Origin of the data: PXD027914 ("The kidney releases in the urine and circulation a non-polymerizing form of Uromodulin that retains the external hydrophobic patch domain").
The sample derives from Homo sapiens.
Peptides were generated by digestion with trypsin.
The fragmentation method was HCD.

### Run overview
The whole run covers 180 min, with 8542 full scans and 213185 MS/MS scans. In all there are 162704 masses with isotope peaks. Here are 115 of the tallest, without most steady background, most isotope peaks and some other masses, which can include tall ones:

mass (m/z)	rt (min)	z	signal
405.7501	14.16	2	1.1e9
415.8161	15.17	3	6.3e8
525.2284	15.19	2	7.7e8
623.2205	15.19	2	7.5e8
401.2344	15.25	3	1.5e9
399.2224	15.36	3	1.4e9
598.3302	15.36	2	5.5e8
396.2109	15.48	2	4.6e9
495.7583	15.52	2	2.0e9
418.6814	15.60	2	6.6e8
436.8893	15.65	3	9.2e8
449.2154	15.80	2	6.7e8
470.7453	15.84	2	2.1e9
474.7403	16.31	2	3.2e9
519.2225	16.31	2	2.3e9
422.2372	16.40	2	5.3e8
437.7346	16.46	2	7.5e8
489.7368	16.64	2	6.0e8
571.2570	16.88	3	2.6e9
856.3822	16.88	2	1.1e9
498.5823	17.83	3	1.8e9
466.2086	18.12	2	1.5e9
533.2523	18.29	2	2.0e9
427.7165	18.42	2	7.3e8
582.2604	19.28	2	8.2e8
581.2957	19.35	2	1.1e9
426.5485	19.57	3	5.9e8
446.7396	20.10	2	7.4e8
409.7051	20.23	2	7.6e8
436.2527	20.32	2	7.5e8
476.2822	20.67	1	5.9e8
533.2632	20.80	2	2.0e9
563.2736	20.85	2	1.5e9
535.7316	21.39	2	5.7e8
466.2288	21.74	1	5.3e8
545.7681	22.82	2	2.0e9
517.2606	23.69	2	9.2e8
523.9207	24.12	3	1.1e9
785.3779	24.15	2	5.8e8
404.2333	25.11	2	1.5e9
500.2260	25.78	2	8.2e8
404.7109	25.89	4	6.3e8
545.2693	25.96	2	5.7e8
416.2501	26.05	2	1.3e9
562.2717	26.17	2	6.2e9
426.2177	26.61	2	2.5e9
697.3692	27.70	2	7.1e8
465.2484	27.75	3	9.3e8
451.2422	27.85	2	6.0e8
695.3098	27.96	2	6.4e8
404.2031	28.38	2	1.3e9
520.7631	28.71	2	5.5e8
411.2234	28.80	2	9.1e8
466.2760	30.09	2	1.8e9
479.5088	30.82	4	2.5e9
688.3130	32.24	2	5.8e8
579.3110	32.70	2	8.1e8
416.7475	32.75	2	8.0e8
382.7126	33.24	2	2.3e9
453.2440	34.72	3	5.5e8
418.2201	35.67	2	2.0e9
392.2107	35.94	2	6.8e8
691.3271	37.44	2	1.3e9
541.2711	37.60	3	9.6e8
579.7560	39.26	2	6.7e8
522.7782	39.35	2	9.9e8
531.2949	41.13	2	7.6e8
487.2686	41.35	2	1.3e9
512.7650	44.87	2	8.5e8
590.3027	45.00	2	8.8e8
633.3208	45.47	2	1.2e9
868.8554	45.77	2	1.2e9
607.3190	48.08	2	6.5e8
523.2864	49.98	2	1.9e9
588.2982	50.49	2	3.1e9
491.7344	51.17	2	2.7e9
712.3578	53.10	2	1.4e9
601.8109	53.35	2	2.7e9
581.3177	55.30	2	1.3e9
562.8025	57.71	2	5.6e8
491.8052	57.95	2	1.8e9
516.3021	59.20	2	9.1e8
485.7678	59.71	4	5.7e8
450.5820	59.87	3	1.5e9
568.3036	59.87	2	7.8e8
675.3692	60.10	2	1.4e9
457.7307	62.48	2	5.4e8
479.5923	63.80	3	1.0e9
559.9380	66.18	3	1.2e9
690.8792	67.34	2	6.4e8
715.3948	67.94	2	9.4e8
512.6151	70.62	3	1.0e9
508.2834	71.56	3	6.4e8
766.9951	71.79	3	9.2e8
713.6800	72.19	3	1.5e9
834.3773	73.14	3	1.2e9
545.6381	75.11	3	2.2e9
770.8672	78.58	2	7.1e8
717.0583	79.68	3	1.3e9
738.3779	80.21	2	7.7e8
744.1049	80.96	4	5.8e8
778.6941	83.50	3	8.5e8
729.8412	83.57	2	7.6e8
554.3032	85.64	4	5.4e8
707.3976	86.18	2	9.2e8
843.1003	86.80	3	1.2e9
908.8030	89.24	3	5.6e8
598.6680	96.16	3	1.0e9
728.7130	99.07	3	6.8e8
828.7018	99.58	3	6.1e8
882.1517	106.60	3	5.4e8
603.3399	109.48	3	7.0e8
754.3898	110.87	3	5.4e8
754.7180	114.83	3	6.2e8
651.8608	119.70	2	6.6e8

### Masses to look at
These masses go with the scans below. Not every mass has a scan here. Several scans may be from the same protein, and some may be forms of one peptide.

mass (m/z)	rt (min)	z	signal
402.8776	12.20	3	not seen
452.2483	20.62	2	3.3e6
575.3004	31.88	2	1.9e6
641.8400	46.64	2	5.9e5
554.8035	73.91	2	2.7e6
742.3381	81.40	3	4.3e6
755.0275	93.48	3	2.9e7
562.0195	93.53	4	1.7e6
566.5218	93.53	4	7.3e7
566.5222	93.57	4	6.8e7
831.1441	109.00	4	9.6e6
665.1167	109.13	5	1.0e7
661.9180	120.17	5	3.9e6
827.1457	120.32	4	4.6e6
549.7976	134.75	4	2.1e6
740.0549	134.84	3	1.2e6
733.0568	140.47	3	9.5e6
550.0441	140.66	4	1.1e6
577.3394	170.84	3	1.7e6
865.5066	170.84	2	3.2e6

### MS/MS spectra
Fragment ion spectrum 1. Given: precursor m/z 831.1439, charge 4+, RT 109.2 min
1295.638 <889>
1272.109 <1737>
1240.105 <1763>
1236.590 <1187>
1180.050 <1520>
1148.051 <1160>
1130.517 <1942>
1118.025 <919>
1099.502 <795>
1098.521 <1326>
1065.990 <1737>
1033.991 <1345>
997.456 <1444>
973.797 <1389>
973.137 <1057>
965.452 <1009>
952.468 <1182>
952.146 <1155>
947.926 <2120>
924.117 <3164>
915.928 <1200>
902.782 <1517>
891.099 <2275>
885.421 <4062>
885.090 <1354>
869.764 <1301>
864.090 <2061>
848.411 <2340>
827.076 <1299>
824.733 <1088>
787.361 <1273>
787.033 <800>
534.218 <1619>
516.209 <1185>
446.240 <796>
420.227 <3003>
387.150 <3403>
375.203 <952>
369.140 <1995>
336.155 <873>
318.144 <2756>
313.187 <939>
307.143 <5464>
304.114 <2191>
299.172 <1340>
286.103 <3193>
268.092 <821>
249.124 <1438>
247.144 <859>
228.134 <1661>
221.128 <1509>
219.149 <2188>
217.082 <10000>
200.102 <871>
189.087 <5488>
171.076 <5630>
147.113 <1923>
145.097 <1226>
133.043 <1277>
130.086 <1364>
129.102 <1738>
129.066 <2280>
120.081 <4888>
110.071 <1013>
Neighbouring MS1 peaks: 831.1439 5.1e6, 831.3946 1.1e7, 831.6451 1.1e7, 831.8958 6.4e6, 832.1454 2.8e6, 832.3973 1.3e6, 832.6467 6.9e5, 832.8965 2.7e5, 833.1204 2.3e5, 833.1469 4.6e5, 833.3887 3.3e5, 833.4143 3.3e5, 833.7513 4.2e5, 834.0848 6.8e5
Annotation: y1 +K (147.113), y2 +C[+57.0215] (307.143), y3 +I (420.227), y16(2+) (947.926), y17(2+) +V (997.456), y18(2+) +H (1065.990), y19(2+) +E (1130.517), y20(2+) +V (1180.050), y20(3+) (787.033), y21(2+) +L (1236.590), y21(3+) (824.733), y22(2+) +A (1272.109), y22(3+) (848.411), y23(3+) +Q (891.099), y24(3+) +V (924.117), y25(3+) +F (973.137), b2 +TN[+0.9840] (217.082), b3 +S (304.114), y1-H2O (129.102), y1-NH3 (130.086), y16-CH4SO(2+) (915.928), y18-CH4SO(2+) (1033.991), y20-CH4SO(2+) (1148.051), y22-CH4SO(2+) (1240.105), b3-H2O (286.103), b4-H2O (387.150), b5-H2O (534.218), a2 (189.087), QA internal (200.102), FV-CO internal (219.149), TF-CO internal (221.128), VQ internal (228.134), FV internal (247.144), TF internal (249.124), VQA internal (299.172), QAL internal (313.187), STF-H2O internal (318.144), STF internal (336.155), FVQ internal (375.203), FVQA internal (446.240), immonium H (110.071), immonium F (120.081), immonium C(cam) (133.043), y20(3+) 13C (787.361)
Rank 1: TN[+0.9840]STFVQALVEHVKEEC[+57.0215]DRLGPGM[+15.9949]ADIC[+57.0215]K, 55% / TN[+0.9840]STFVQALVEHVKEEC[+57.0215]DRLGP[+15.9949]GMADIC[+57.0215]K, 45%
The site of the modification is ambiguous.
Protein: Prosaposin (PSAP, P07602)

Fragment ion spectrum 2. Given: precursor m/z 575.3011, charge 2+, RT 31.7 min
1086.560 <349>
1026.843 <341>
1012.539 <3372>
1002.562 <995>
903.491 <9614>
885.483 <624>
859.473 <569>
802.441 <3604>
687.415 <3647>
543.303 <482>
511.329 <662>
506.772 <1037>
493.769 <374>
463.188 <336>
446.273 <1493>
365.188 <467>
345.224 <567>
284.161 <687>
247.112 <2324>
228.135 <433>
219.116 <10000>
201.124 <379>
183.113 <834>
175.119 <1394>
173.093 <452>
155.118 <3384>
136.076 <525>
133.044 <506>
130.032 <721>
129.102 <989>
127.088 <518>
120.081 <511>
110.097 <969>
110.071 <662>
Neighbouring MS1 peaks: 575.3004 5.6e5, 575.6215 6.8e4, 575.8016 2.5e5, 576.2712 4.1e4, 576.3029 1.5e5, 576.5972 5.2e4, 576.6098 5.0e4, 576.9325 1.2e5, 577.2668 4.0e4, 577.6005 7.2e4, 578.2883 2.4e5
Annotation: y1 +R (175.119), y3 +AV (345.224), y4 +T (446.273), y6 +IQ (687.415), y7 +D (802.441), y8 +T (903.491), y9 +V (1002.562), b2 +M[+15.9949]V (247.112), b4 +TD (463.188), y8-H2O (885.483), b2-CH4SO (183.113), b3-CH4SO (284.161), a2 (219.116), parent-CH4SO(2+) (543.303), TA internal (173.093), VT internal (201.124)
Rank 1: M[+15.9949]VTDIQTAVR, 99%
Protein: Prosaposin (PSAP, P07602)

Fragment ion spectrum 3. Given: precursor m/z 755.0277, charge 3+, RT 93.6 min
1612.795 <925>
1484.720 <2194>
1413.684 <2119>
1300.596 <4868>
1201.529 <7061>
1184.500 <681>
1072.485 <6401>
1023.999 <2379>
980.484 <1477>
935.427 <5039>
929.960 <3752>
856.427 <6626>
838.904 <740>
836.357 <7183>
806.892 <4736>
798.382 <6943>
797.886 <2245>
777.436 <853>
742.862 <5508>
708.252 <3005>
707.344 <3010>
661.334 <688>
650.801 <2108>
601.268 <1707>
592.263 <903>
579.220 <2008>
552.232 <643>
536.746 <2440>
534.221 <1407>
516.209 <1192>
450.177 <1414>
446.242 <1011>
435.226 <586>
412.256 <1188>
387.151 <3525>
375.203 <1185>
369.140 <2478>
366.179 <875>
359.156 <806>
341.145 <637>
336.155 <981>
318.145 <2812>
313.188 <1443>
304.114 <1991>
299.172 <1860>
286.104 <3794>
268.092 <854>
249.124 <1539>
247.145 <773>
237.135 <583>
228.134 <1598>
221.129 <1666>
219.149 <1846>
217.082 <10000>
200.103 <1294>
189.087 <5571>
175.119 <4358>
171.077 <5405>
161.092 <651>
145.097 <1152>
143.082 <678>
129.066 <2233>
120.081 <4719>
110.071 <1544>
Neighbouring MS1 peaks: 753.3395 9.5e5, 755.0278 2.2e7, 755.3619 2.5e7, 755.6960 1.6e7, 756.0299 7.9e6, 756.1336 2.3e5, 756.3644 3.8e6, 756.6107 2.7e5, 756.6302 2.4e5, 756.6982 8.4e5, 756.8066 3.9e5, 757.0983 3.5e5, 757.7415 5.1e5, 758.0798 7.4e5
Annotation: y1 +R (175.119), y3 +C[+57.0215]D (450.177), y4 +E (579.220), y6 +KE (836.357), y7 +V (935.427), y8 +H (1072.485), y8(2+) (536.746), y9 +E (1201.529), y9(2+) (601.268), y10 +V (1300.596), y10(2+) (650.801), y11 +L (1413.684), y11(2+) (707.344), y12 +A (1484.720), y12(2+) (742.862), y13(2+) +Q (806.892), y14(2+) +V (856.427), y15(2+) +F (929.960), y16(2+) +T (980.484), y17(2+) +S (1023.999), b2 +TN[+0.9840] (217.082), b3 +S (304.114), b5 +TF (552.232), y9-NH3 (1184.500), y9-H2O(2+) (592.263), y13-H2O(2+) (797.886), y13-NH3(2+) (798.382), b3-H2O (286.104), b4-H2O (387.151), b5-H2O (534.221), a2 (189.087), QA internal (200.103), FV-CO internal (219.149), TF-CO internal (221.129), VQ internal (228.134), HV internal (237.135), FV internal (247.145), TF internal (249.124), VQA internal (299.172), QAL internal (313.188), STF-H2O internal (318.145), STF internal (336.155), VEH internal (366.179), FVQ internal (375.203), VQAL internal (412.256), STFV internal (435.226), FVQA internal (446.242), immonium H (110.071), immonium F (120.081)
Rank 1: TN[+0.9840]STFVQALVEHVKEEC[+57.0215]DR, 95%
Protein: Prosaposin (PSAP, P07602)

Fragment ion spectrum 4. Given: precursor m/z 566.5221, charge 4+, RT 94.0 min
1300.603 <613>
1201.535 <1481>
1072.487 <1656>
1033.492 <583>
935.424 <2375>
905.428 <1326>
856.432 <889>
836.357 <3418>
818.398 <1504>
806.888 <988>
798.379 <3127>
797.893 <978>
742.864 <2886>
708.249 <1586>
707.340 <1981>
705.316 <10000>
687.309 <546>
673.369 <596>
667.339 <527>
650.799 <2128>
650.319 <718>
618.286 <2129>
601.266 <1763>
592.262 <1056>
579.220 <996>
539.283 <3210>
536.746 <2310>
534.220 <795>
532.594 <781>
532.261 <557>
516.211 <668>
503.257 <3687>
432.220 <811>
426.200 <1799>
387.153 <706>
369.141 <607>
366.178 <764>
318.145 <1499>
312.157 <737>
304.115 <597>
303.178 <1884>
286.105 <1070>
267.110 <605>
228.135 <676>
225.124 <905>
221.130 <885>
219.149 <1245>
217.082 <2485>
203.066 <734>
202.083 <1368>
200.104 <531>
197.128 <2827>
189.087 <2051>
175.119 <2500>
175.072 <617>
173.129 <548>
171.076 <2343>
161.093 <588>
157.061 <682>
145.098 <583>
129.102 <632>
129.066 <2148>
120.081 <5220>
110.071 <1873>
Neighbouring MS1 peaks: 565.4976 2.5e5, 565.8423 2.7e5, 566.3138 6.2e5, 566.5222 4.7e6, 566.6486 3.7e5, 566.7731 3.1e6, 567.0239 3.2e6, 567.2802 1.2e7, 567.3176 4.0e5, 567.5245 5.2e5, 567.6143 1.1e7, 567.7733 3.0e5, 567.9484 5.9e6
The same neutral mass as scan 3, in a different charge state and at about the same time. The peaks in common include that scan's y9, y9(2+), y10, y10(2+), y11(2+), y12(2+), y13(2+) and y14(2+).
Annotation: y1 +R (175.119), y4 +EC[+57.0215]D (579.220), y6 +KE (836.357), y7 +V (935.424), y8 +H (1072.487), y8(2+) (536.746), y9 +E (1201.535), y9(2+) (601.266), y10 +V (1300.603), y10(2+) (650.799), y11(2+) +L (707.340), y12(2+) +A (742.864), y13(2+) +Q (806.888), y14(2+) +V (856.432), b2 +TN[+0.9840] (217.082), b3 +S (304.115), y9-H2O(2+) (592.262), y13-H2O(2+) (797.893), y13-NH3(2+) (798.379), b3-H2O (286.105), b4-H2O (387.153), b5-H2O (534.220), a2 (189.087), N[+0.9840]S-CO internal (175.072), QA internal (200.104), N[+0.9840]S internal (203.066), VQ internal (228.135), EH internal (267.110), VEH internal (366.178), immonium H (110.071), immonium F (120.081)
Rank 1: TN[+0.9840]STFVQALVEHVKEEC[+57.0215]DR, 95%
Protein: Prosaposin (PSAP, P07602)

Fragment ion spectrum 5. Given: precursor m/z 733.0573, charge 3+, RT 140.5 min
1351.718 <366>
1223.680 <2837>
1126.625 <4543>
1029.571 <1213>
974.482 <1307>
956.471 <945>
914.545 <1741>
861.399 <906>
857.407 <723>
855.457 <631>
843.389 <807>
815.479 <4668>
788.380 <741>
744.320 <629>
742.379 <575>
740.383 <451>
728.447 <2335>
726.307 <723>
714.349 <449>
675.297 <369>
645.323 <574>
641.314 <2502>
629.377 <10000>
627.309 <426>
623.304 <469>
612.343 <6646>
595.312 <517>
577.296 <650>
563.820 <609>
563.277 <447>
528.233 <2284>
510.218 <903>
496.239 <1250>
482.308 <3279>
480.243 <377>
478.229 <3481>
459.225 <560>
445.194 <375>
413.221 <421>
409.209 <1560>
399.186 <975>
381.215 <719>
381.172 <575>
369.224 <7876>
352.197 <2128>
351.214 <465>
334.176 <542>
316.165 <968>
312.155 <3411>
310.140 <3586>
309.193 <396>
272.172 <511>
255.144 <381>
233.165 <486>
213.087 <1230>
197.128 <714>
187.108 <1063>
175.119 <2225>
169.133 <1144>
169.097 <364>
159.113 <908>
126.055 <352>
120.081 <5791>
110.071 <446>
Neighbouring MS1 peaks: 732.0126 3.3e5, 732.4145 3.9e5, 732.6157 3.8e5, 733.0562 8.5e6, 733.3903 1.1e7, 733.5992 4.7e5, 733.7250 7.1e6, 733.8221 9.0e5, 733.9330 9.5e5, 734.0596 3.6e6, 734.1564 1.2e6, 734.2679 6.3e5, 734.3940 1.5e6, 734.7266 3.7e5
Annotation: y1 +R (175.119), y2 +P (272.172), y3 +P (369.224), y4 +I (482.308), y5 +F (629.377), y6 +V (728.447), y7 +S (815.479), y8 +V (914.545), y9 +N[+0.9840] (1029.571), y10 +P (1126.625), y10(2+) (563.820), y11 +P (1223.680), y11(2+) (612.343), b2 +VS (187.108), b3 +F (334.176), b6 +PVD (645.323), b8 +SE (861.399), b9 +L (974.482), y2-NH3 (255.144), y3-H2O (351.214), y3-NH3 (352.197), b2-H2O (169.097), b3-H2O (316.165), b4-H2O (413.221), b6-H2O (627.309), b7-H2O (714.349), b8-H2O (843.389), b9-H2O (956.471), a2 (159.113), PV-CO internal (169.133), PV internal (197.128), PN[+0.9840] internal (213.087), PPN[+0.9840] internal (310.140), PVD internal (312.155), PVDS internal (399.186), PPN[+0.9840]V internal (409.209), DSEL internal (445.194), FPVD internal (459.225), PPN[+0.9840]VS internal (496.239), PVDSE internal (528.233), PPN[+0.9840]VSV internal (595.312), PVDSEL internal (641.314), immonium F (120.081)
Rank 1: VSFPVDSELPPN[+0.9840]VSVFIPPR, 99%

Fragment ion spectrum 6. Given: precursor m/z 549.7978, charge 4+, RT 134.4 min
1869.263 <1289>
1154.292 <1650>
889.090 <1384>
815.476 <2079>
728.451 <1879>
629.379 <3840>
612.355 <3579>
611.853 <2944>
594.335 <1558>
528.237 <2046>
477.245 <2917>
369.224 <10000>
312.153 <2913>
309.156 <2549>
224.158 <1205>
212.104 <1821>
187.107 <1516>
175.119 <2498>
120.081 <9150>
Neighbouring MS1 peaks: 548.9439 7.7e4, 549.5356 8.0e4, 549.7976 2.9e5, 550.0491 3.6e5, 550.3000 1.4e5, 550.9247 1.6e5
Compared with scan 5, this peptide measures about 0.99 Da lighter. Recurring here: that scan's b2, y1, y3, y5, y6 and y7. Moved by the same mass, divided by the ion's charge: scan 5's y11(2+) to 611.853.
Annotation: y1 +R (175.119), y3 +PP (369.224), y5 +FI (629.379), y6 +V (728.451), y7 +S (815.476), y11(2+) (611.853), b2 +VS (187.107), y5-NH3 (612.355), PN internal (212.104), PPN internal (309.156), PVD internal (312.153), immonium F (120.081)
Rank 1: VSFPVDSELPPNVSVFIPPR, 90%

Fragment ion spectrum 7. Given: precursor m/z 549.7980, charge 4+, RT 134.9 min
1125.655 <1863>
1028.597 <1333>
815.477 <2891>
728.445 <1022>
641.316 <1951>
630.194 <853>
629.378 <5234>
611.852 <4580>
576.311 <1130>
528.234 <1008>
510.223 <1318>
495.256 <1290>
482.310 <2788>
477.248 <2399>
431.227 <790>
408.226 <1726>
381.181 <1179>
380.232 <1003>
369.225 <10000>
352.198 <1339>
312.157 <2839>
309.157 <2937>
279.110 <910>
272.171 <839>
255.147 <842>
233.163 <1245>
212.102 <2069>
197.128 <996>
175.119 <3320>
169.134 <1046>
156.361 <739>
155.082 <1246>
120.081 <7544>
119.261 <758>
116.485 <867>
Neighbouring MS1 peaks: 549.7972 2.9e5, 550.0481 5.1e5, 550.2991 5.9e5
The same precursor as scan 6. Recurring here: scan 6's y1, y3, y5, y6, y7 and y11(2+).
Annotation: y1 +R (175.119), y2 +P (272.171), y3 +P (369.225), y4 +I (482.310), y5 +F (629.378), y6 +V (728.445), y7 +S (815.477), y9 +NV (1028.597), y10 +P (1125.655), y11(2+) +P (611.852), b4 (431.227), y2-NH3 (255.147), y3-NH3 (352.198), PV-CO internal (169.134), PV internal (197.128), PN internal (212.102), PPN internal (309.157), PVD internal (312.157), PPNV internal (408.226), PPNVS internal (495.256), PVDSE internal (528.234), PVDSEL internal (641.316), immonium F (120.081)
Rank 1: VSFPVDSELPPNVSVFIPPR, 99%

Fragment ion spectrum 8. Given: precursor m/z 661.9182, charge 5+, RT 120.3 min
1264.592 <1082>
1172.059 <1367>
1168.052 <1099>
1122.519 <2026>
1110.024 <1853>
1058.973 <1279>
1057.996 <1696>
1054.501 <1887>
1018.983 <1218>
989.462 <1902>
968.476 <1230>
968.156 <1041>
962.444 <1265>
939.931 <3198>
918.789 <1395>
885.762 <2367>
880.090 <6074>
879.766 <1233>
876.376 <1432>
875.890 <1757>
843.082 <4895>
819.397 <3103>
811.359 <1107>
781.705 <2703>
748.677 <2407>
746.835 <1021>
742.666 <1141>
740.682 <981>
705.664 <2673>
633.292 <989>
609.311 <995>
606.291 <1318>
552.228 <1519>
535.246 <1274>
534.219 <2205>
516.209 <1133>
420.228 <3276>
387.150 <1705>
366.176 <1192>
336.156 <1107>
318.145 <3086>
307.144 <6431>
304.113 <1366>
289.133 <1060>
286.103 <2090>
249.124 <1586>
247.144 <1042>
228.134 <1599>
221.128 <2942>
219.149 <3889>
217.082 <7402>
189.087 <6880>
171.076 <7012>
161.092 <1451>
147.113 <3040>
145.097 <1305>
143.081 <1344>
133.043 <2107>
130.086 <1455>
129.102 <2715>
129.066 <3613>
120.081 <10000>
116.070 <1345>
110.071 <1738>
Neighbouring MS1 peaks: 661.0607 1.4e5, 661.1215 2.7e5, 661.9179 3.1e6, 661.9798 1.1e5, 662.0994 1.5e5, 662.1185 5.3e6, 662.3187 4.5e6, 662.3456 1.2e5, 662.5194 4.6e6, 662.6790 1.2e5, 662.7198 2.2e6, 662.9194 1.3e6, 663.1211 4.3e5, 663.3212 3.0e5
Compared with scan 3, the neutral mass is about 1042.49 Da heavier. Shared peaks include that scan's b2, b3 and b5. Shifted by that mass, divided by the ion's charge: scan 3's y8(2+) to 1057.996 (y18(2+) here), y9(2+) to 1122.519 (y19(2+) here), y10(2+) to 1172.059 (y20(2+) here).
Annotation: y1 +K (147.113), y2 +C[+57.0215] (307.144), y3 +I (420.228), y4 +D (535.246), y5 +A (606.291), y11(2+) (609.311), y13(2+) +C[+57.0215]D (746.835), y14(2+) +E (811.359), y15(2+) +E (875.890), y16(2+) +K (939.931), y17(2+) +V (989.462), y18(2+) +H (1057.996), y18(3+) (705.664), y19(2+) +E (1122.519), y19(3+) (748.677), y20(2+) +V (1172.059), y20(3+) (781.705), y21(3+) +L (819.397), y22(3+) +A (843.082), y23(3+) +Q (885.762), y24(3+) +V (918.789), b2 +TN[+0.9840] (217.082), b3 +S (304.113), b5 +TF (552.228), y1-H2O (129.102), y1-NH3 (130.086), y2-H2O (289.133), b3-H2O (286.103), b4-H2O (387.150), b5-H2O (534.219), b6-H2O (633.292), a2 (189.087), FV-CO internal (219.149), TF-CO internal (221.128), VQ internal (228.134), FV internal (247.144), TF internal (249.124), STF-H2O internal (318.145), STF internal (336.156), VEH internal (366.176), immonium H (110.071), immonium F (120.081), immonium C(cam) (133.043)
Rank 1: TN[+0.9840]STFVQALVEHVKEEC[+57.0215]DRLGPGMADIC[+57.0215]K, 95%
Protein: Prosaposin (PSAP, P07602)

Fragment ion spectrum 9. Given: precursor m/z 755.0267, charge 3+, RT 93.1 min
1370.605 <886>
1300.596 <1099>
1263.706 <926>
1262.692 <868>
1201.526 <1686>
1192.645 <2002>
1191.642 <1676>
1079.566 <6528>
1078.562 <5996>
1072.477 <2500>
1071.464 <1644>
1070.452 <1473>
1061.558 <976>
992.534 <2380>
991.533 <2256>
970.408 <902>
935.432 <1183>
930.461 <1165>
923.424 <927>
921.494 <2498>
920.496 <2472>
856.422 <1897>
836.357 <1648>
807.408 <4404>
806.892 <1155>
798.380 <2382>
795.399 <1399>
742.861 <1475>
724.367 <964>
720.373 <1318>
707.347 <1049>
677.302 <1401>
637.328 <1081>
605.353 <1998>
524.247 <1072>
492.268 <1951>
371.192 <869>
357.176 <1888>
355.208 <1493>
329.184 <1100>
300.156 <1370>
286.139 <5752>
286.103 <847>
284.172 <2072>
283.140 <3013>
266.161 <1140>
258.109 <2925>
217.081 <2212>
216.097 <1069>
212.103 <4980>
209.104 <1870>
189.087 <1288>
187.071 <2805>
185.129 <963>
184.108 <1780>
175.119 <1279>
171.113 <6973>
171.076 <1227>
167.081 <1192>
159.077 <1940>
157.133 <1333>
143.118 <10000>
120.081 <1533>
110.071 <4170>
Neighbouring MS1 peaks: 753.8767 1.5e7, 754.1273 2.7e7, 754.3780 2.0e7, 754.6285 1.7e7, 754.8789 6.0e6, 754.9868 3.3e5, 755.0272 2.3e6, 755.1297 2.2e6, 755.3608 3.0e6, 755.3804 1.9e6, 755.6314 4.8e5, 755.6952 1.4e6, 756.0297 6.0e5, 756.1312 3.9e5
Same neutral mass as scan 4, at another charge. Shared peaks include scan 4's y7, y8, y9, y10, y11(2+), y12(2+), y13(2+) and y14(2+).
Annotation: y1 +R (175.119), y6 (836.357), y7 +V (935.432), y8 +H (1072.477), y9 +E (1201.526), y10 +V (1300.596), y11(2+) +L (707.347), y12(2+) +A (742.861), y13(2+) +Q (806.892), y14(2+) +V (856.422), b2 +TN[+0.9840] (217.081), y13-NH3(2+) (798.380), b3-H2O (286.103), a2 (189.087), immonium H (110.071), immonium F (120.081)
Rank 1: TN[+0.9840]STFVQALVEHVKEEC[+57.0215]DR, 90%
Protein: Prosaposin (PSAP, P07602)

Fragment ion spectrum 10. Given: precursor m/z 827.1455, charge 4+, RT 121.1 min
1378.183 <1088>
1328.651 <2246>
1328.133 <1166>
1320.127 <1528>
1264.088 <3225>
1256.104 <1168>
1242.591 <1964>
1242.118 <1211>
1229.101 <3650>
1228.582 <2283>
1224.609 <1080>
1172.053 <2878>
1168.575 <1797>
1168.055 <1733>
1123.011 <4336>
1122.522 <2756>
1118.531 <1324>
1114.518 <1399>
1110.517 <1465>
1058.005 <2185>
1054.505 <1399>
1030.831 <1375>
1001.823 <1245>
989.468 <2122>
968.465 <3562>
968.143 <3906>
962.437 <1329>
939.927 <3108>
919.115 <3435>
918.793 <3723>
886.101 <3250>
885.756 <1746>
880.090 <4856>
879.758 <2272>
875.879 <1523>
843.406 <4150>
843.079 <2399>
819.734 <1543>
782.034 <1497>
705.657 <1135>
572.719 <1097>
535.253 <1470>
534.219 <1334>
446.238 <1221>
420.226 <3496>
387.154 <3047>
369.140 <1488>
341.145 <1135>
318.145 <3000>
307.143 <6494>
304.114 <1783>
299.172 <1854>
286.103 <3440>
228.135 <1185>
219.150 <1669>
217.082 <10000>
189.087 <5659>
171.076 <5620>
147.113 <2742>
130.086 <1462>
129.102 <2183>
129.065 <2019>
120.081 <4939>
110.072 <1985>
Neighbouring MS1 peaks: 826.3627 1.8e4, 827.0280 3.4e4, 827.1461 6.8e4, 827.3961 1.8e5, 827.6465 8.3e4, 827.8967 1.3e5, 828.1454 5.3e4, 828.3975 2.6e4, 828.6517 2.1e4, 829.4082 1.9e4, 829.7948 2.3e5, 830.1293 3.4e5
The same neutral mass as scan 8, in a different charge state. Recurring here: that scan's y17(2+), y18(2+), y18(3+), y19(2+), y20(2+), y22(3+), y23(3+) and y24(3+).
Annotation: y1 +K (147.113), y2 +C[+57.0215] (307.143), y3 +I (420.226), y4 +D (535.253), y15(2+) (875.879), y16(2+) +K (939.927), y17(2+) +V (989.468), y18(2+) +H (1058.005), y18(3+) (705.657), y19(2+) +E (1122.522), y20(2+) +V (1172.053), y21(2+) +L (1228.582), y22(2+) +A (1264.088), y22(3+) (843.079), y23(2+) +Q (1328.133), y23(3+) (885.756), y24(3+) +V (918.793), b2 +TN[+0.9840] (217.082), b3 +S (304.114), b12 (1328.651), b19(2+) (1123.011), y1-H2O (129.102), y1-NH3 (130.086), b3-H2O (286.103), b4-H2O (387.154), b5-H2O (534.219), b19-NH3(2+) (1114.518), a2 (189.087), VQ internal (228.135), VQA internal (299.172), FVQA internal (446.238), immonium H (110.072), immonium F (120.081), y22(3+) 13C (843.406)
Rank 1: TN[+0.9840]STFVQALVEHVKEEC[+57.0215]DRLGPGMADIC[+57.0215]K, 98%
Protein: Prosaposin (PSAP, P07602)

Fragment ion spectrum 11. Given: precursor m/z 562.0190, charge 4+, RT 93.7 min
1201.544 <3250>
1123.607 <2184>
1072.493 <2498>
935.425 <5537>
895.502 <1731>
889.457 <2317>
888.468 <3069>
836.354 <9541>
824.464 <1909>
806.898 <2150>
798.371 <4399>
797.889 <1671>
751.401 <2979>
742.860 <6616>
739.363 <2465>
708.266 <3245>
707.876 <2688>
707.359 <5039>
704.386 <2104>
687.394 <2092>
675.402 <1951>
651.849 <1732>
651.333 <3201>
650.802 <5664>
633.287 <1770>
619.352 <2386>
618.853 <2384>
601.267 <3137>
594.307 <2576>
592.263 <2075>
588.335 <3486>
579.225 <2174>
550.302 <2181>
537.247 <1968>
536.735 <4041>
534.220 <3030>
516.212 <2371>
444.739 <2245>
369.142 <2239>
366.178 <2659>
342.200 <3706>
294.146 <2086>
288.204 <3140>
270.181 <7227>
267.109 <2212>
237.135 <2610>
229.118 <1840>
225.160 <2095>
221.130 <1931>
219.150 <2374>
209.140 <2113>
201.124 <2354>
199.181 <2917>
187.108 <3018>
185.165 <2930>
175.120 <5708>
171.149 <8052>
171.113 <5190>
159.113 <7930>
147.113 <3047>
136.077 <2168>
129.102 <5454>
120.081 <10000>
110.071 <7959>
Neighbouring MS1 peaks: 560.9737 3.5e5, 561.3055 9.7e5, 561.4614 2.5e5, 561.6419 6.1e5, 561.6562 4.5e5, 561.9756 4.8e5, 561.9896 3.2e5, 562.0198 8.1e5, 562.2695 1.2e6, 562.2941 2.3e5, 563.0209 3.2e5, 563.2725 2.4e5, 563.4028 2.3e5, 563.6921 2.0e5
Against scan 9, this peptide measures about 18.01 Da lighter. Recurring here: that scan's y1, y6, y7, y8, y9, y12(2+) and y13(2+).
Annotation: y1 +R (175.120), y4 +EC[+57.0215]D (579.225), y5 +E (708.266), y6 +K (836.354), y7 +V (935.425), y8 +H (1072.493), y8(2+) (536.735), y9 +E (1201.544), y9(2+) (601.267), y10(2+) +V (650.802), y12(2+) +AL (742.860), y13(2+) +Q (806.898), b5 (534.220), b6 +V (633.287), y9-H2O(2+) (592.263), y13-H2O(2+) (797.889), y13-NH3(2+) (798.371), b4-H2O (369.142), b5-H2O (516.212), b16-H2O(2+) (889.457), VE-CO internal (201.124), HV-CO internal (209.140), VE internal (229.118), HV internal (237.135), EH internal (267.109), LVE internal (342.200), VEH internal (366.178), immonium H (110.071), immonium F (120.081)
Rank 1: TN[-17.0265]STFVQALVEHVKEEC[+57.0215]DR, 70%
Protein: Prosaposin (PSAP, P07602), if the peptide is right

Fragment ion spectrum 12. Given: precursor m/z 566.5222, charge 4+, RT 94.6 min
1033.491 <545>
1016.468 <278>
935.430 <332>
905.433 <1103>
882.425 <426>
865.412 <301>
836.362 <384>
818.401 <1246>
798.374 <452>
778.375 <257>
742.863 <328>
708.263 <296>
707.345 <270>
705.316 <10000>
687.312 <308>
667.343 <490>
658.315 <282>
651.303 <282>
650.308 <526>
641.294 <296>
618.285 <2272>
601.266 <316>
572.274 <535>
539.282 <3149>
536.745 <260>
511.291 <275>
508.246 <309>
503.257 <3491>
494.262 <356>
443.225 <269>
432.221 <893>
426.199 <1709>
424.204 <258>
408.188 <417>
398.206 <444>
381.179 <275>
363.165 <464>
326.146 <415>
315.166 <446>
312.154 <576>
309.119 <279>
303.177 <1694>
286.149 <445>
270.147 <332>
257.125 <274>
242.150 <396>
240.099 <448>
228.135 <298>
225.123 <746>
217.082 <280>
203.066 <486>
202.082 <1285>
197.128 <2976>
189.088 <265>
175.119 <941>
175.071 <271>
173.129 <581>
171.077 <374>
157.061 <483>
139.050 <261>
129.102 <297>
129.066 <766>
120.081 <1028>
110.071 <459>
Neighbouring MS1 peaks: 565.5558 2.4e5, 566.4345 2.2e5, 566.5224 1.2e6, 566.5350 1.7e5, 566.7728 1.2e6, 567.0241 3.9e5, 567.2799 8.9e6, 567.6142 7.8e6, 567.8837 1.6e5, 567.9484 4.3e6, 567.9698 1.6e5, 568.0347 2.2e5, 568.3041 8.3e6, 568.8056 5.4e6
Same precursor as scan 4. The peaks in common include that scan's b2, y1, y6, y7, y8(2+), y9(2+), y11(2+) and y12(2+).
Annotation: y1 +R (175.119), y5 (708.263), y6 +K (836.362), y7 +V (935.430), y8(2+) +H (536.745), y9(2+) +E (601.266), y11(2+) +LV (707.345), y12(2+) +A (742.863), b2 +TN[+0.9840] (217.082), b6 (651.303), y13-NH3(2+) (798.374), a2 (189.088), immonium H (110.071), immonium F (120.081)
Rank 1: TN[+0.9840]STFVQALVEHVKEEC[+57.0215]DR, 90%
Protein: Prosaposin (PSAP, P07602)

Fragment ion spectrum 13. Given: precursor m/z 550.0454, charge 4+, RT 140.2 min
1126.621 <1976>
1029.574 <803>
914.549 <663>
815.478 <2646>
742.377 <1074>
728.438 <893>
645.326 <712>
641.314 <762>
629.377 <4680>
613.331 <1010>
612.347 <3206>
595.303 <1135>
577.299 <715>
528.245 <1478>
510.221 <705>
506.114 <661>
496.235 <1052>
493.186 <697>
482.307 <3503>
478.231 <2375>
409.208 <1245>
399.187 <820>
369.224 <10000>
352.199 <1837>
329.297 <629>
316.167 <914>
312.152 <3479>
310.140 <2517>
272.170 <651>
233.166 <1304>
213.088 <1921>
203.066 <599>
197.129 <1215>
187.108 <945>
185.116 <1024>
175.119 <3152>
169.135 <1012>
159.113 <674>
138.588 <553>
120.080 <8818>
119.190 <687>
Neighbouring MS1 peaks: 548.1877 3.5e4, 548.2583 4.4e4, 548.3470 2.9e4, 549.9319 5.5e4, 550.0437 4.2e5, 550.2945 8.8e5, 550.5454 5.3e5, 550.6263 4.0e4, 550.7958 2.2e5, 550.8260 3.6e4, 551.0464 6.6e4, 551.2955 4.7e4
The same neutral mass as scan 5, at another charge and at about the same time. Shared peaks include that scan's y4, y5, y6, y7, y8, y9, y10 and y11(2+).
Annotation: y1 +R (175.119), y2 +P (272.170), y3 +P (369.224), y3(2+) (185.116), y4 +I (482.307), y5 +F (629.377), y6 +V (728.438), y7 +S (815.478), y8 +V (914.549), y9 +N[+0.9840] (1029.574), y10 +P (1126.621), y11(2+) +P (612.347), b2 +VS (187.108), b6 (645.326), y3-NH3 (352.199), b3-H2O (316.167), a2 (159.113), PV-CO internal (169.135), PV internal (197.129), DS internal (203.066), PN[+0.9840] internal (213.088), PPN[+0.9840] internal (310.140), PVDS internal (399.187), PPN[+0.9840]V internal (409.208), PVDSEL internal (641.314), immonium F (120.080)
Rank 1: VSFPVDSELPPN[+0.9840]VSVFIPPR, 98%

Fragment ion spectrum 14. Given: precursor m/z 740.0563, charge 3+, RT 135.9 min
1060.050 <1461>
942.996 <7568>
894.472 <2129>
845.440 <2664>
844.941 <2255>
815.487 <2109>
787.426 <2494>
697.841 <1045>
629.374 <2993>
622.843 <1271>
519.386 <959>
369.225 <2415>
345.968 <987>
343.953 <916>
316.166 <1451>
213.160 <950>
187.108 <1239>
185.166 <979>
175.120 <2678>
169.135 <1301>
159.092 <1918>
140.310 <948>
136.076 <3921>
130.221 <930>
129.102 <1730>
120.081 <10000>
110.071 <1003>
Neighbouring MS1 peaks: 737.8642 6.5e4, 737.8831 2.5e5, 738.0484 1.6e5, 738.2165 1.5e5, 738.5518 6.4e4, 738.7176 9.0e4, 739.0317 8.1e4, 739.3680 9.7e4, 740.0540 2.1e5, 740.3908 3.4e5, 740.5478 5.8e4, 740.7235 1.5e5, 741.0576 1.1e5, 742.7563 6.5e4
Relative to scan 7, this peptide measures about 21.98 Da heavier. Shared peaks include scan 7's y1, y3, y5 and y7.
Annotation: y1 +R (175.120), y3 +PP (369.225), y5 +FI (629.374), y7 +SV (815.487), y14(2+) (787.426), y15(2+) +D (844.941), y16(2+) +V (894.472), y17(2+) +P (942.996), y19(2+) +SF (1060.050), b2 +VS (187.108), b3-H2O (316.166), immonium F (120.081), y15(2+) 13C (845.440)
Rank 1: VSFPVDSELPPNVSVFIPPR with a sodium ion in place of a proton (+21.982 Da); the site is not settled, 90%

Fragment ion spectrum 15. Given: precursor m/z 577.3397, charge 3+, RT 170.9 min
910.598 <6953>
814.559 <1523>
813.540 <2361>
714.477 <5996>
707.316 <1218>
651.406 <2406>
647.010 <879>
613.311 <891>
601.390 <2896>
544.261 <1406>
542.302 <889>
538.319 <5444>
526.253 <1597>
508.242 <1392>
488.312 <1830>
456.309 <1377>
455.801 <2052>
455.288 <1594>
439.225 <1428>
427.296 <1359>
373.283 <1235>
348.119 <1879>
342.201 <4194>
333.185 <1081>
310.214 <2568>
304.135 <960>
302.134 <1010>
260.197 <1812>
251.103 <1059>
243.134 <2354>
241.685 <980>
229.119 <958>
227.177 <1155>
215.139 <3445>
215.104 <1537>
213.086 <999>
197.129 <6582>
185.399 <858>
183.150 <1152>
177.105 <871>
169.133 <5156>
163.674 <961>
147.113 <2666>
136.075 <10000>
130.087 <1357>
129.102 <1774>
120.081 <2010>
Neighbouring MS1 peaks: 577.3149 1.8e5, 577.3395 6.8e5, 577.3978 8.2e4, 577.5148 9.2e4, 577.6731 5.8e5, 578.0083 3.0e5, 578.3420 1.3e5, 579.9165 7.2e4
Annotation: y1 +K (147.113), y2 +I (260.197), y3 +I (373.283), y4 +D (488.312), y5 +L (601.390), y6 +I (714.477), y7 +V (813.540), y8 +P (910.598), y8(2+) (455.801), b2 +EI (243.134), b3 +V (342.201), b5 +DS (544.261), b6 +Y (707.316), y1-H2O (129.102), y1-NH3 (130.087), b4-H2O (439.225), b5-H2O (526.253), a2 (215.139), PV-CO internal (169.133), PV internal (197.129), VD internal (215.104), IL internal (227.177), LD internal (229.119), SY internal (251.103), VDS internal (302.134), LPV internal (310.214), ILDI internal (455.288), PVILDI internal (651.406), immonium Y (136.075)
Rank 1: EIVDSYLPVILDIIK, 99%
Protein: Prosaposin (PSAP, P07602)

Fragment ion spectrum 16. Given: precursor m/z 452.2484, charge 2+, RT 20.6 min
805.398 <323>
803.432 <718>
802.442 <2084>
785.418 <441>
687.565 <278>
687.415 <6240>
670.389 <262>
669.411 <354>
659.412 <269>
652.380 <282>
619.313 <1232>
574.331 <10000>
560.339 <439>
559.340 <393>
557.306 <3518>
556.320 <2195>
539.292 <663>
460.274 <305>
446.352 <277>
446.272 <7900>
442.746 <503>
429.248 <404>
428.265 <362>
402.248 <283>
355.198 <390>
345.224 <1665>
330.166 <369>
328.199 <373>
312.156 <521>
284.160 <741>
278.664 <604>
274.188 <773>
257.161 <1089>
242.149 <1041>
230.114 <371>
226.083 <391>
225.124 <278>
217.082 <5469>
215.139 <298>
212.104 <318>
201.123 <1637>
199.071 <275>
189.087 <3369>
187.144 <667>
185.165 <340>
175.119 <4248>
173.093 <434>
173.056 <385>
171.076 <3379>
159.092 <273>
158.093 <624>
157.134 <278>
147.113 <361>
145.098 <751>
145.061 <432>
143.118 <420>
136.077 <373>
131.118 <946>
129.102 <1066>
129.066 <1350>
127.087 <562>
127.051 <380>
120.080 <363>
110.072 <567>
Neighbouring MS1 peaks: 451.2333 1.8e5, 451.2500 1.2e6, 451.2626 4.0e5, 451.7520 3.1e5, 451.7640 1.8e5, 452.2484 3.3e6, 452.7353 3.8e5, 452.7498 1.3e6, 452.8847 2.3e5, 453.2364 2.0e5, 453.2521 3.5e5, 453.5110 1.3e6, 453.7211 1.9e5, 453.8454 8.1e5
Compared with scan 2, the neutral mass is about 246.11 Da lighter. Shared peaks include scan 2's y1, y3, y4, y6 and y7. Moved by the same mass: that scan's b4 to 217.082 (b2 here).
Annotation: y1 +R (175.119), y2 +V (274.188), y3 +A (345.224), y4 +T (446.272), y5 +Q (574.331), y6 +I (687.415), y7 +D (802.442), b2 +TD (217.082), b3 +I (330.166), y1-NH3 (158.093), y2-NH3 (257.161), y3-NH3 (328.199), y4-H2O (428.265), y4-NH3 (429.248), y5-H2O (556.320), y5-NH3 (557.306), y5-H2O(2+) (278.664), y6-H2O (669.411), y6-NH3 (670.389), y7-NH3 (785.418), b2-H2O (199.071), b3-H2O (312.156), a2 (189.087), TA-CO internal (145.098), TA internal (173.093), QT-H2O internal (212.104), QT internal (230.114), IQ internal (242.149)
Rank 1: TDIQTAVR, 99%
Protein: Prosaposin (PSAP, P07602)

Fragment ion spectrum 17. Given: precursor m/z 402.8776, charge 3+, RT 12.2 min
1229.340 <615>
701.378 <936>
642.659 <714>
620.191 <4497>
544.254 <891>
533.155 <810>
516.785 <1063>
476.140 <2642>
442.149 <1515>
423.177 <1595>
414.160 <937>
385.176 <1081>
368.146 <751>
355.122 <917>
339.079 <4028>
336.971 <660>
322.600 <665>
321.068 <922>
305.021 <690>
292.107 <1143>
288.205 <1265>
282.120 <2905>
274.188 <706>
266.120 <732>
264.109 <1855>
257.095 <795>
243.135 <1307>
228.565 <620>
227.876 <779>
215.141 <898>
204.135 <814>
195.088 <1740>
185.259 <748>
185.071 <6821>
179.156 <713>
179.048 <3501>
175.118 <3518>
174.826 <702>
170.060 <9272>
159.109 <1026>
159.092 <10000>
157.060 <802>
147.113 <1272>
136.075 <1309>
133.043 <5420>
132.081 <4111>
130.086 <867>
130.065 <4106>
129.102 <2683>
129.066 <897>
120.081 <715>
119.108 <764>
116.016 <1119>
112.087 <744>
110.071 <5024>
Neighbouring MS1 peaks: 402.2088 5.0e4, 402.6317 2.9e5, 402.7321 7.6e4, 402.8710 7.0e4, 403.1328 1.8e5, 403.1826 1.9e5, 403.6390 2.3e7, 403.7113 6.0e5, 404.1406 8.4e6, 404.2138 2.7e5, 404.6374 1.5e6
Annotation: no assignments
Rank 1: none found

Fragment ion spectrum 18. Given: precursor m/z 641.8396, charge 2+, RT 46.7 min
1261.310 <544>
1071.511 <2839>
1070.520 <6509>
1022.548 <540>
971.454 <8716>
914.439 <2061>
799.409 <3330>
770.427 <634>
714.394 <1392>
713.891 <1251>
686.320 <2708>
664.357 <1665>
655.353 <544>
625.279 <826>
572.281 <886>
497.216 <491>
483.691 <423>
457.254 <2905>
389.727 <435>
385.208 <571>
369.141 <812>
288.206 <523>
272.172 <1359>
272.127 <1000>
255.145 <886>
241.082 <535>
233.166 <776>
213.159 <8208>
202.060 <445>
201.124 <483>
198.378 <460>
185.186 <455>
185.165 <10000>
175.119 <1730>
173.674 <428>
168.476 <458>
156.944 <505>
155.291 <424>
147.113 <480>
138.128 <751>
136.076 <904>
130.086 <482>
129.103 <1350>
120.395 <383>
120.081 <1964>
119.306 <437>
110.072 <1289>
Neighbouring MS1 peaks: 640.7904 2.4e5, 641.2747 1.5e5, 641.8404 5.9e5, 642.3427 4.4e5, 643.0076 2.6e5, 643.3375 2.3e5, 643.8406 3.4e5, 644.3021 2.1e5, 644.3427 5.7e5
Annotation: y1 +R (175.119), y2 +P (272.172), y4 +NA (457.254), y5 +D (572.281), y6 +N (686.320), y7 +L (799.409), y8 +D (914.439), y9 +G (971.454), y10 +V (1070.520), b2 +VL (213.159), y2-NH3 (255.145), a2 (185.165), VGD internal (272.127), LVGD internal (385.208)
Rank 1: VLVGDLNDNAPR, 99%
Protein: Protocadherin gamma-B1 (PCDHGB1, Q9Y5G3) (or a close relative)

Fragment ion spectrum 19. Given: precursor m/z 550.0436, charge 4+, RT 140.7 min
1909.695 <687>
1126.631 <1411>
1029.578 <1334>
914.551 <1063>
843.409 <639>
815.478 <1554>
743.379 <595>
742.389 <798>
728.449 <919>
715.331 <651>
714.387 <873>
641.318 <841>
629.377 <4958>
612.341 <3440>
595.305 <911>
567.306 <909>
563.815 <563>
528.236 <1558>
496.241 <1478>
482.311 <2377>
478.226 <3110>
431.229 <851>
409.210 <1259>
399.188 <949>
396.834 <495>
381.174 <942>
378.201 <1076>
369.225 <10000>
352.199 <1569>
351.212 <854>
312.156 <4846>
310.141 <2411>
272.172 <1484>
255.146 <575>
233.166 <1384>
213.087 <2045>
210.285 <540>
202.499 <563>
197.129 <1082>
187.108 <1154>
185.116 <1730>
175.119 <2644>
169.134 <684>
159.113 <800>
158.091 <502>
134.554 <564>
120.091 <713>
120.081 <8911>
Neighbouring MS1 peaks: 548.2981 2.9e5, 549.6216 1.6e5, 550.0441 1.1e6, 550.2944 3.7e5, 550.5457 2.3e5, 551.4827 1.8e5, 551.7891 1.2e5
The same neutral mass as scan 5, at another charge and at about the same time. Recurring here: that scan's y5, y6, y7, y8, y9, y10, y10(2+) and y11(2+).
Annotation: y1 +R (175.119), y2 +P (272.172), y3 +P (369.225), y3(2+) (185.116), y4 +I (482.311), y5 +F (629.377), y6 +V (728.449), y7 +S (815.478), y8 +V (914.551), y9 +N[+0.9840] (1029.578), y10 +P (1126.631), y10(2+) (563.815), y11(2+) +P (612.341), b2 +VS (187.108), b4 +FP (431.229), y1-NH3 (158.091), y2-NH3 (255.146), y3-H2O (351.212), y3-NH3 (352.199), a2 (159.113), PV-CO internal (169.134), PV internal (197.129), PN[+0.9840] internal (213.087), PPN[+0.9840] internal (310.141), PVD internal (312.156), PVDS internal (399.188), PPN[+0.9840]V internal (409.210), PPN[+0.9840]VS internal (496.241), PPN[+0.9840]VSV internal (595.305), PVDSEL internal (641.318), immonium F (120.081)
Rank 1: VSFPVDSELPPN[+0.9840]VSVFIPPR, 99%

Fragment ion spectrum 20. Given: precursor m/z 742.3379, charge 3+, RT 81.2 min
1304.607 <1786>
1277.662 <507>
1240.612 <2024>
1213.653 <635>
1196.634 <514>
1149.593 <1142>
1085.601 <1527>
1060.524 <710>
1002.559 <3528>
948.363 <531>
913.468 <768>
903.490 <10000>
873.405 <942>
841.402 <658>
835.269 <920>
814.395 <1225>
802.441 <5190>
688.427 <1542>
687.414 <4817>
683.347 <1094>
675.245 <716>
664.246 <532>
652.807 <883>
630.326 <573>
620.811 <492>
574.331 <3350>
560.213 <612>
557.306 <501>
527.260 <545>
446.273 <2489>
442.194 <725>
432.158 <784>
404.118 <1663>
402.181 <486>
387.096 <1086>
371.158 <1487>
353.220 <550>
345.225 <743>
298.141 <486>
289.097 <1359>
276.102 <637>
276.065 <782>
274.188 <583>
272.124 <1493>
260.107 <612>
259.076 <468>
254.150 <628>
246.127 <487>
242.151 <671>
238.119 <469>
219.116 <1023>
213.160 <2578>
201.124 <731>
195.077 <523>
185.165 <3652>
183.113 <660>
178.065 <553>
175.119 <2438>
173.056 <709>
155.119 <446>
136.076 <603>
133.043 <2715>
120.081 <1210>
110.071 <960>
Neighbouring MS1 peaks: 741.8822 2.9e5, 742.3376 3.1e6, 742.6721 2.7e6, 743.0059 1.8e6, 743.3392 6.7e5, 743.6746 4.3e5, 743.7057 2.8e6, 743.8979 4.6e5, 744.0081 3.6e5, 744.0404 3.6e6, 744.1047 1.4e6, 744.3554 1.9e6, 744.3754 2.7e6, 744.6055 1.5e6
Compared with scan 2, this peptide measures about 1075.40 Da heavier. Recurring here: that scan's y1, y3, y4, y6, y7, y8 and y9.
Annotation: y1 +R (175.119), y2 +V (274.188), y3 +A (345.225), y4 +T (446.273), y5 +Q (574.331), y6 +I (687.414), y7 +D (802.441), y8 +T (903.490), y9 +V (1002.559), y10 +M[+15.9949] (1149.593), y11 +Q (1277.662), b2 +GD (173.056), b3 +V (272.124), b4 +C[+57.0215] (432.158), b5 +Q (560.213), b6 +D (675.245), b7 +C[+57.0215] (835.269), b8 +I (948.363), y5-NH3 (557.306), y10-CH4SO (1085.601), y11-CH4SO (1213.653), y11-H2O(2+) (630.326), VT-H2O internal (183.113), VT internal (201.124), IQ internal (242.151), VC[+57.0215] internal (260.107), DC[+57.0215] internal (276.065), QM[+15.9949] internal (276.102), C[+57.0215]Q internal (289.097), C[+57.0215]IQ internal (402.181), immonium C(cam) (133.043)
Rank 1: GDVC[+57.0215]QDC[+57.0215]IQM[+15.9949]VTDIQTAVR, 99%
Protein: Prosaposin (PSAP, P07602)

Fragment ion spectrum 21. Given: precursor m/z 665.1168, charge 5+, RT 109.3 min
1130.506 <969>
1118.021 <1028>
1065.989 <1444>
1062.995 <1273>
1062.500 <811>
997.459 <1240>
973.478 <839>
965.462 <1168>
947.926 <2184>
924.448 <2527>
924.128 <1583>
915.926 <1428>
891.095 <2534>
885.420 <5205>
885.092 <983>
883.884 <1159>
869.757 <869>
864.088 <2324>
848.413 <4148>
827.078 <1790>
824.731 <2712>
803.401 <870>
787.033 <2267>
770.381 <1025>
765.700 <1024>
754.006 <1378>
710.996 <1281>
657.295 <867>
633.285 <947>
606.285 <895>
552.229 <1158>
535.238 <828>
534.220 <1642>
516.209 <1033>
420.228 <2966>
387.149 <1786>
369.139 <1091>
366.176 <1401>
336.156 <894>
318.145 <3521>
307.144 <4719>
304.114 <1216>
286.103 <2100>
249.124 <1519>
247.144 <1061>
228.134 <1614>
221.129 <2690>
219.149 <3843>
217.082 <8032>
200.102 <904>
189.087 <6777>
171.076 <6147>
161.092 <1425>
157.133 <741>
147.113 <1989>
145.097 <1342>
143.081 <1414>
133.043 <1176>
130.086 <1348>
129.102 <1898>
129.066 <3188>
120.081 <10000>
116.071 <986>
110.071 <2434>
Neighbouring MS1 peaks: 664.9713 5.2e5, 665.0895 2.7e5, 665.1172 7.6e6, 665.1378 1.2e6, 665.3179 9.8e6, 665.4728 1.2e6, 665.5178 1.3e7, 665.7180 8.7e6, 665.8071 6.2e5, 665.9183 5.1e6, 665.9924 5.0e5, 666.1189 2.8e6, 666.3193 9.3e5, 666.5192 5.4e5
Annotation: y1 +K (147.113), y2 +C[+57.0215] (307.144), y3 +I (420.228), y5 +AD (606.285), y15(2+) (883.884), y16(2+) +K (947.926), y17(2+) +V (997.459), y18(2+) +H (1065.989), y18(3+) (710.996), y19(2+) +E (1130.506), y19(3+) (754.006), y20(3+) +V (787.033), y21(3+) +L (824.731), y22(3+) +A (848.413), y23(3+) +Q (891.095), b2 +TN[+0.9840] (217.082), b3 +S (304.114), b5 +TF (552.229), y1-H2O (129.102), y1-NH3 (130.086), y16-CH4SO(2+) (915.926), y17-CH4SO(2+) (965.462), b3-H2O (286.103), b4-H2O (387.149), b5-H2O (534.220), b6-H2O (633.285), a2 (189.087), QA internal (200.102), FV-CO internal (219.149), TF-CO internal (221.129), VQ internal (228.134), FV internal (247.144), TF internal (249.124), STF-H2O internal (318.145), STF internal (336.156), VEH internal (366.176), immonium H (110.071), immonium F (120.081), immonium C(cam) (133.043)
Rank 1: TN[+0.9840]STFVQALVEHVKEEC[+57.0215]DRLGPGM[+15.9949]ADIC[+57.0215]K, 50% / TN[+0.9840]STFVQALVEHVKEEC[+57.0215]DRLGP[+15.9949]GMADIC[+57.0215]K, 50%
The site of the modification is ambiguous.
Protein: Prosaposin (PSAP, P07602)

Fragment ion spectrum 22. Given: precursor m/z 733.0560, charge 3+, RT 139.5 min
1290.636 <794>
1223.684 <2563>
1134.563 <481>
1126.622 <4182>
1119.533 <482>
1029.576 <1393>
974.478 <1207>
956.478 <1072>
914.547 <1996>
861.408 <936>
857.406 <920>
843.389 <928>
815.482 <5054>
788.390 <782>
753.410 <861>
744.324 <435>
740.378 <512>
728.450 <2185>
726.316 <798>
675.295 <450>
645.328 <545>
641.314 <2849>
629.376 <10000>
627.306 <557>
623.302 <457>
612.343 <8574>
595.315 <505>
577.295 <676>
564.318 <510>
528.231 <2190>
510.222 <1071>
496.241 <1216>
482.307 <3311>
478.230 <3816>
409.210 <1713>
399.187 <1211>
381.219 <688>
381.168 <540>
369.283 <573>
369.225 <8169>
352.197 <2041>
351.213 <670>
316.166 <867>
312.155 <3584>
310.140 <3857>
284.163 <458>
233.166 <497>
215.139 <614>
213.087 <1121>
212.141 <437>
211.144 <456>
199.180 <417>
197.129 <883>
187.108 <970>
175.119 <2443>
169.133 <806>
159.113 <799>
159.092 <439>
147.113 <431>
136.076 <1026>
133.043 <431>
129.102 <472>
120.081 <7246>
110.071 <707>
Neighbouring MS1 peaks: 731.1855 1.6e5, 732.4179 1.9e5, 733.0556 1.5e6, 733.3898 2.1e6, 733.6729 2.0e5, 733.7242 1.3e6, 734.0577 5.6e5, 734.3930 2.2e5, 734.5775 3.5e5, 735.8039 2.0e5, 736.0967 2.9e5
The same neutral mass as scan 19, in a different charge state. The peaks in common include that scan's y4, y5, y6, y7, y8, y9, y10 and y11(2+).
Annotation: y1 +R (175.119), y3 +PP (369.225), y4 +I (482.307), y5 +F (629.376), y6 +V (728.450), y7 +S (815.482), y8 +V (914.547), y9 +N[+0.9840] (1029.576), y10 +P (1126.622), y11 +P (1223.684), y11(2+) (612.343), b2 +VS (187.108), b6 (645.328), b8 +SE (861.408), b9 +L (974.478), y3-H2O (351.213), y3-NH3 (352.197), b3-H2O (316.166), b6-H2O (627.306), b8-H2O (843.389), b9-H2O (956.478), a2 (159.113), PV-CO internal (169.133), PV internal (197.129), LP internal (211.144), PN[+0.9840] internal (213.087), PPN[+0.9840] internal (310.140), PVD internal (312.155), PVDS internal (399.187), PPN[+0.9840]V internal (409.210), PPN[+0.9840]VS internal (496.241), PVDSE internal (528.231), PVDSEL internal (641.314), immonium F (120.081)
Rank 1: VSFPVDSELPPN[+0.9840]VSVFIPPR, 99%

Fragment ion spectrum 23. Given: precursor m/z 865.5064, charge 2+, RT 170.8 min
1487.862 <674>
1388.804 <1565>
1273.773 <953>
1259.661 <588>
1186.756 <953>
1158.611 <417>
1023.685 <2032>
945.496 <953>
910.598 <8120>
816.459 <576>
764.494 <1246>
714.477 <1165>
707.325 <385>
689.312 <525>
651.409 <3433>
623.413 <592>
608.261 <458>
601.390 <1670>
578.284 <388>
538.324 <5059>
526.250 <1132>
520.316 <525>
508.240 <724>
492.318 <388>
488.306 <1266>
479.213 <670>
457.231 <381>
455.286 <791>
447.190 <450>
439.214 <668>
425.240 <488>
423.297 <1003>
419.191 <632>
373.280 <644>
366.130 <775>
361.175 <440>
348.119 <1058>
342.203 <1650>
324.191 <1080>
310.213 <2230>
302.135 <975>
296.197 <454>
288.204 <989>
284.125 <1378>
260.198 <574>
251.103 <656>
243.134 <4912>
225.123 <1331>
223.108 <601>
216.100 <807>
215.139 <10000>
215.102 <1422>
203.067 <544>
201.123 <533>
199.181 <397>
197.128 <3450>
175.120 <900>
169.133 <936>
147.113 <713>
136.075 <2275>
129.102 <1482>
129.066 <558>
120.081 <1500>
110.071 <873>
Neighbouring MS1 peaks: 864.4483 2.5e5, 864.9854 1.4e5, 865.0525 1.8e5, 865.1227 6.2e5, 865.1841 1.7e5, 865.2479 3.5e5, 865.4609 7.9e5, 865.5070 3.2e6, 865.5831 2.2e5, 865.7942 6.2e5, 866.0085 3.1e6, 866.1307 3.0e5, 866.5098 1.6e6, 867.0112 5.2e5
Same neutral mass as scan 15, in a different charge state and at about the same time. Shared peaks include scan 15's b6, y1, y2, y3, y4, y5, y6 and y8.
Annotation: y1 +K (147.113), y2 +I (260.198), y3 +I (373.280), y4 +D (488.306), y5 +L (601.390), y6 +I (714.477), y8 +PV (910.598), y9 +L (1023.685), y10 +Y (1186.756), y11 +S (1273.773), y12 +D (1388.804), y13 +V (1487.862), b2 +EI (243.134), b3 +V (342.203), b4 +D (457.231), b6 +SY (707.325), y1-H2O (129.102), b2-H2O (225.123), b3-H2O (324.191), b4-H2O (439.214), b5-H2O (526.250), b6-H2O (689.312), a2 (215.139), PV-CO internal (169.133), PV internal (197.128), DS internal (203.067), VD internal (215.102), VDS-H2O internal (284.125), VDS internal (302.135), LPV internal (310.213), DSY-H2O internal (348.119), DSY internal (366.130), LPVI internal (423.297), ILDI internal (455.286), DSYL internal (479.213), PVILD internal (538.324), PVILDI internal (651.409), immonium Y (136.075)
Rank 1: EIVDSYLPVILDIIK, 99%
Protein: Prosaposin (PSAP, P07602)
Apparently also in the isolation window: YSSQLSQVQSLITNVESQLAEIR, charge 3, m/z 865.13; its peaks: y1 (175.120), b2 (251.103), y2 (288.204), y7 (816.459), y8 (945.496), y10 (1158.611), y11 (1259.661)

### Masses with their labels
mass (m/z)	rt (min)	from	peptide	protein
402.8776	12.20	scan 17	not assigned	-
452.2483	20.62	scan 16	TDIQTAVR	PSAP
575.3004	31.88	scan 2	M[+15.9949]VTDIQTAVR	PSAP
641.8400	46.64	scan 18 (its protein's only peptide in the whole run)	VLVGDLNDNAPR	PCDHGB1 (or a close relative) (rests on one peptide)
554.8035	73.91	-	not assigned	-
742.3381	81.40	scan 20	GDVC[+57.0215]QDC[+57.0215]IQM[+15.9949]VTDIQTAVR	PSAP
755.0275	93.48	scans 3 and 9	TN[+0.9840]STFVQALVEHVKEEC[+57.0215]DR	PSAP
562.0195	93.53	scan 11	TN[-17.0265]STFVQALVEHVKEEC[+57.0215]DR (uncertain)	PSAP, if the peptide is right
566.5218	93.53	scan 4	TN[+0.9840]STFVQALVEHVKEEC[+57.0215]DR	PSAP
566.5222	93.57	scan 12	TN[+0.9840]STFVQALVEHVKEEC[+57.0215]DR	PSAP
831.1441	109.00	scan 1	TN[+0.9840]STFVQALVEHVKEEC[+57.0215]DRLGPGM[+15.9949]ADIC[+57.0215]K (site uncertain)	PSAP
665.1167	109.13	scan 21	TN[+0.9840]STFVQALVEHVKEEC[+57.0215]DRLGPGM[+15.9949]ADIC[+57.0215]K (site uncertain)	PSAP
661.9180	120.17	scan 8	TN[+0.9840]STFVQALVEHVKEEC[+57.0215]DRLGPGMADIC[+57.0215]K	PSAP
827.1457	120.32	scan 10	TN[+0.9840]STFVQALVEHVKEEC[+57.0215]DRLGPGMADIC[+57.0215]K	PSAP
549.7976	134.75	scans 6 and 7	VSFPVDSELPPNVSVFIPPR	-
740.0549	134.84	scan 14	VSFPVDSELPPNVSVFIPPR, carrying a sodium ion in place of a proton (+21.982 Da) at an undetermined site	-
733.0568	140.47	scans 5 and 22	VSFPVDSELPPN[+0.9840]VSVFIPPR	-
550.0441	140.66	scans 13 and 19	VSFPVDSELPPN[+0.9840]VSVFIPPR	-
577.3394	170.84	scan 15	EIVDSYLPVILDIIK	PSAP
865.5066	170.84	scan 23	EIVDSYLPVILDIIK	PSAP

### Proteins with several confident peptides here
- Scans 1, 2, 3, 4, 8, 9, 10, 12, 15, 16, 20, 21 and 23: 6 peptides of Prosaposin (PSAP, P07602). These scans cover residues 108-122 and 195-242 of its 524 residues. Scan 11 may belong here too.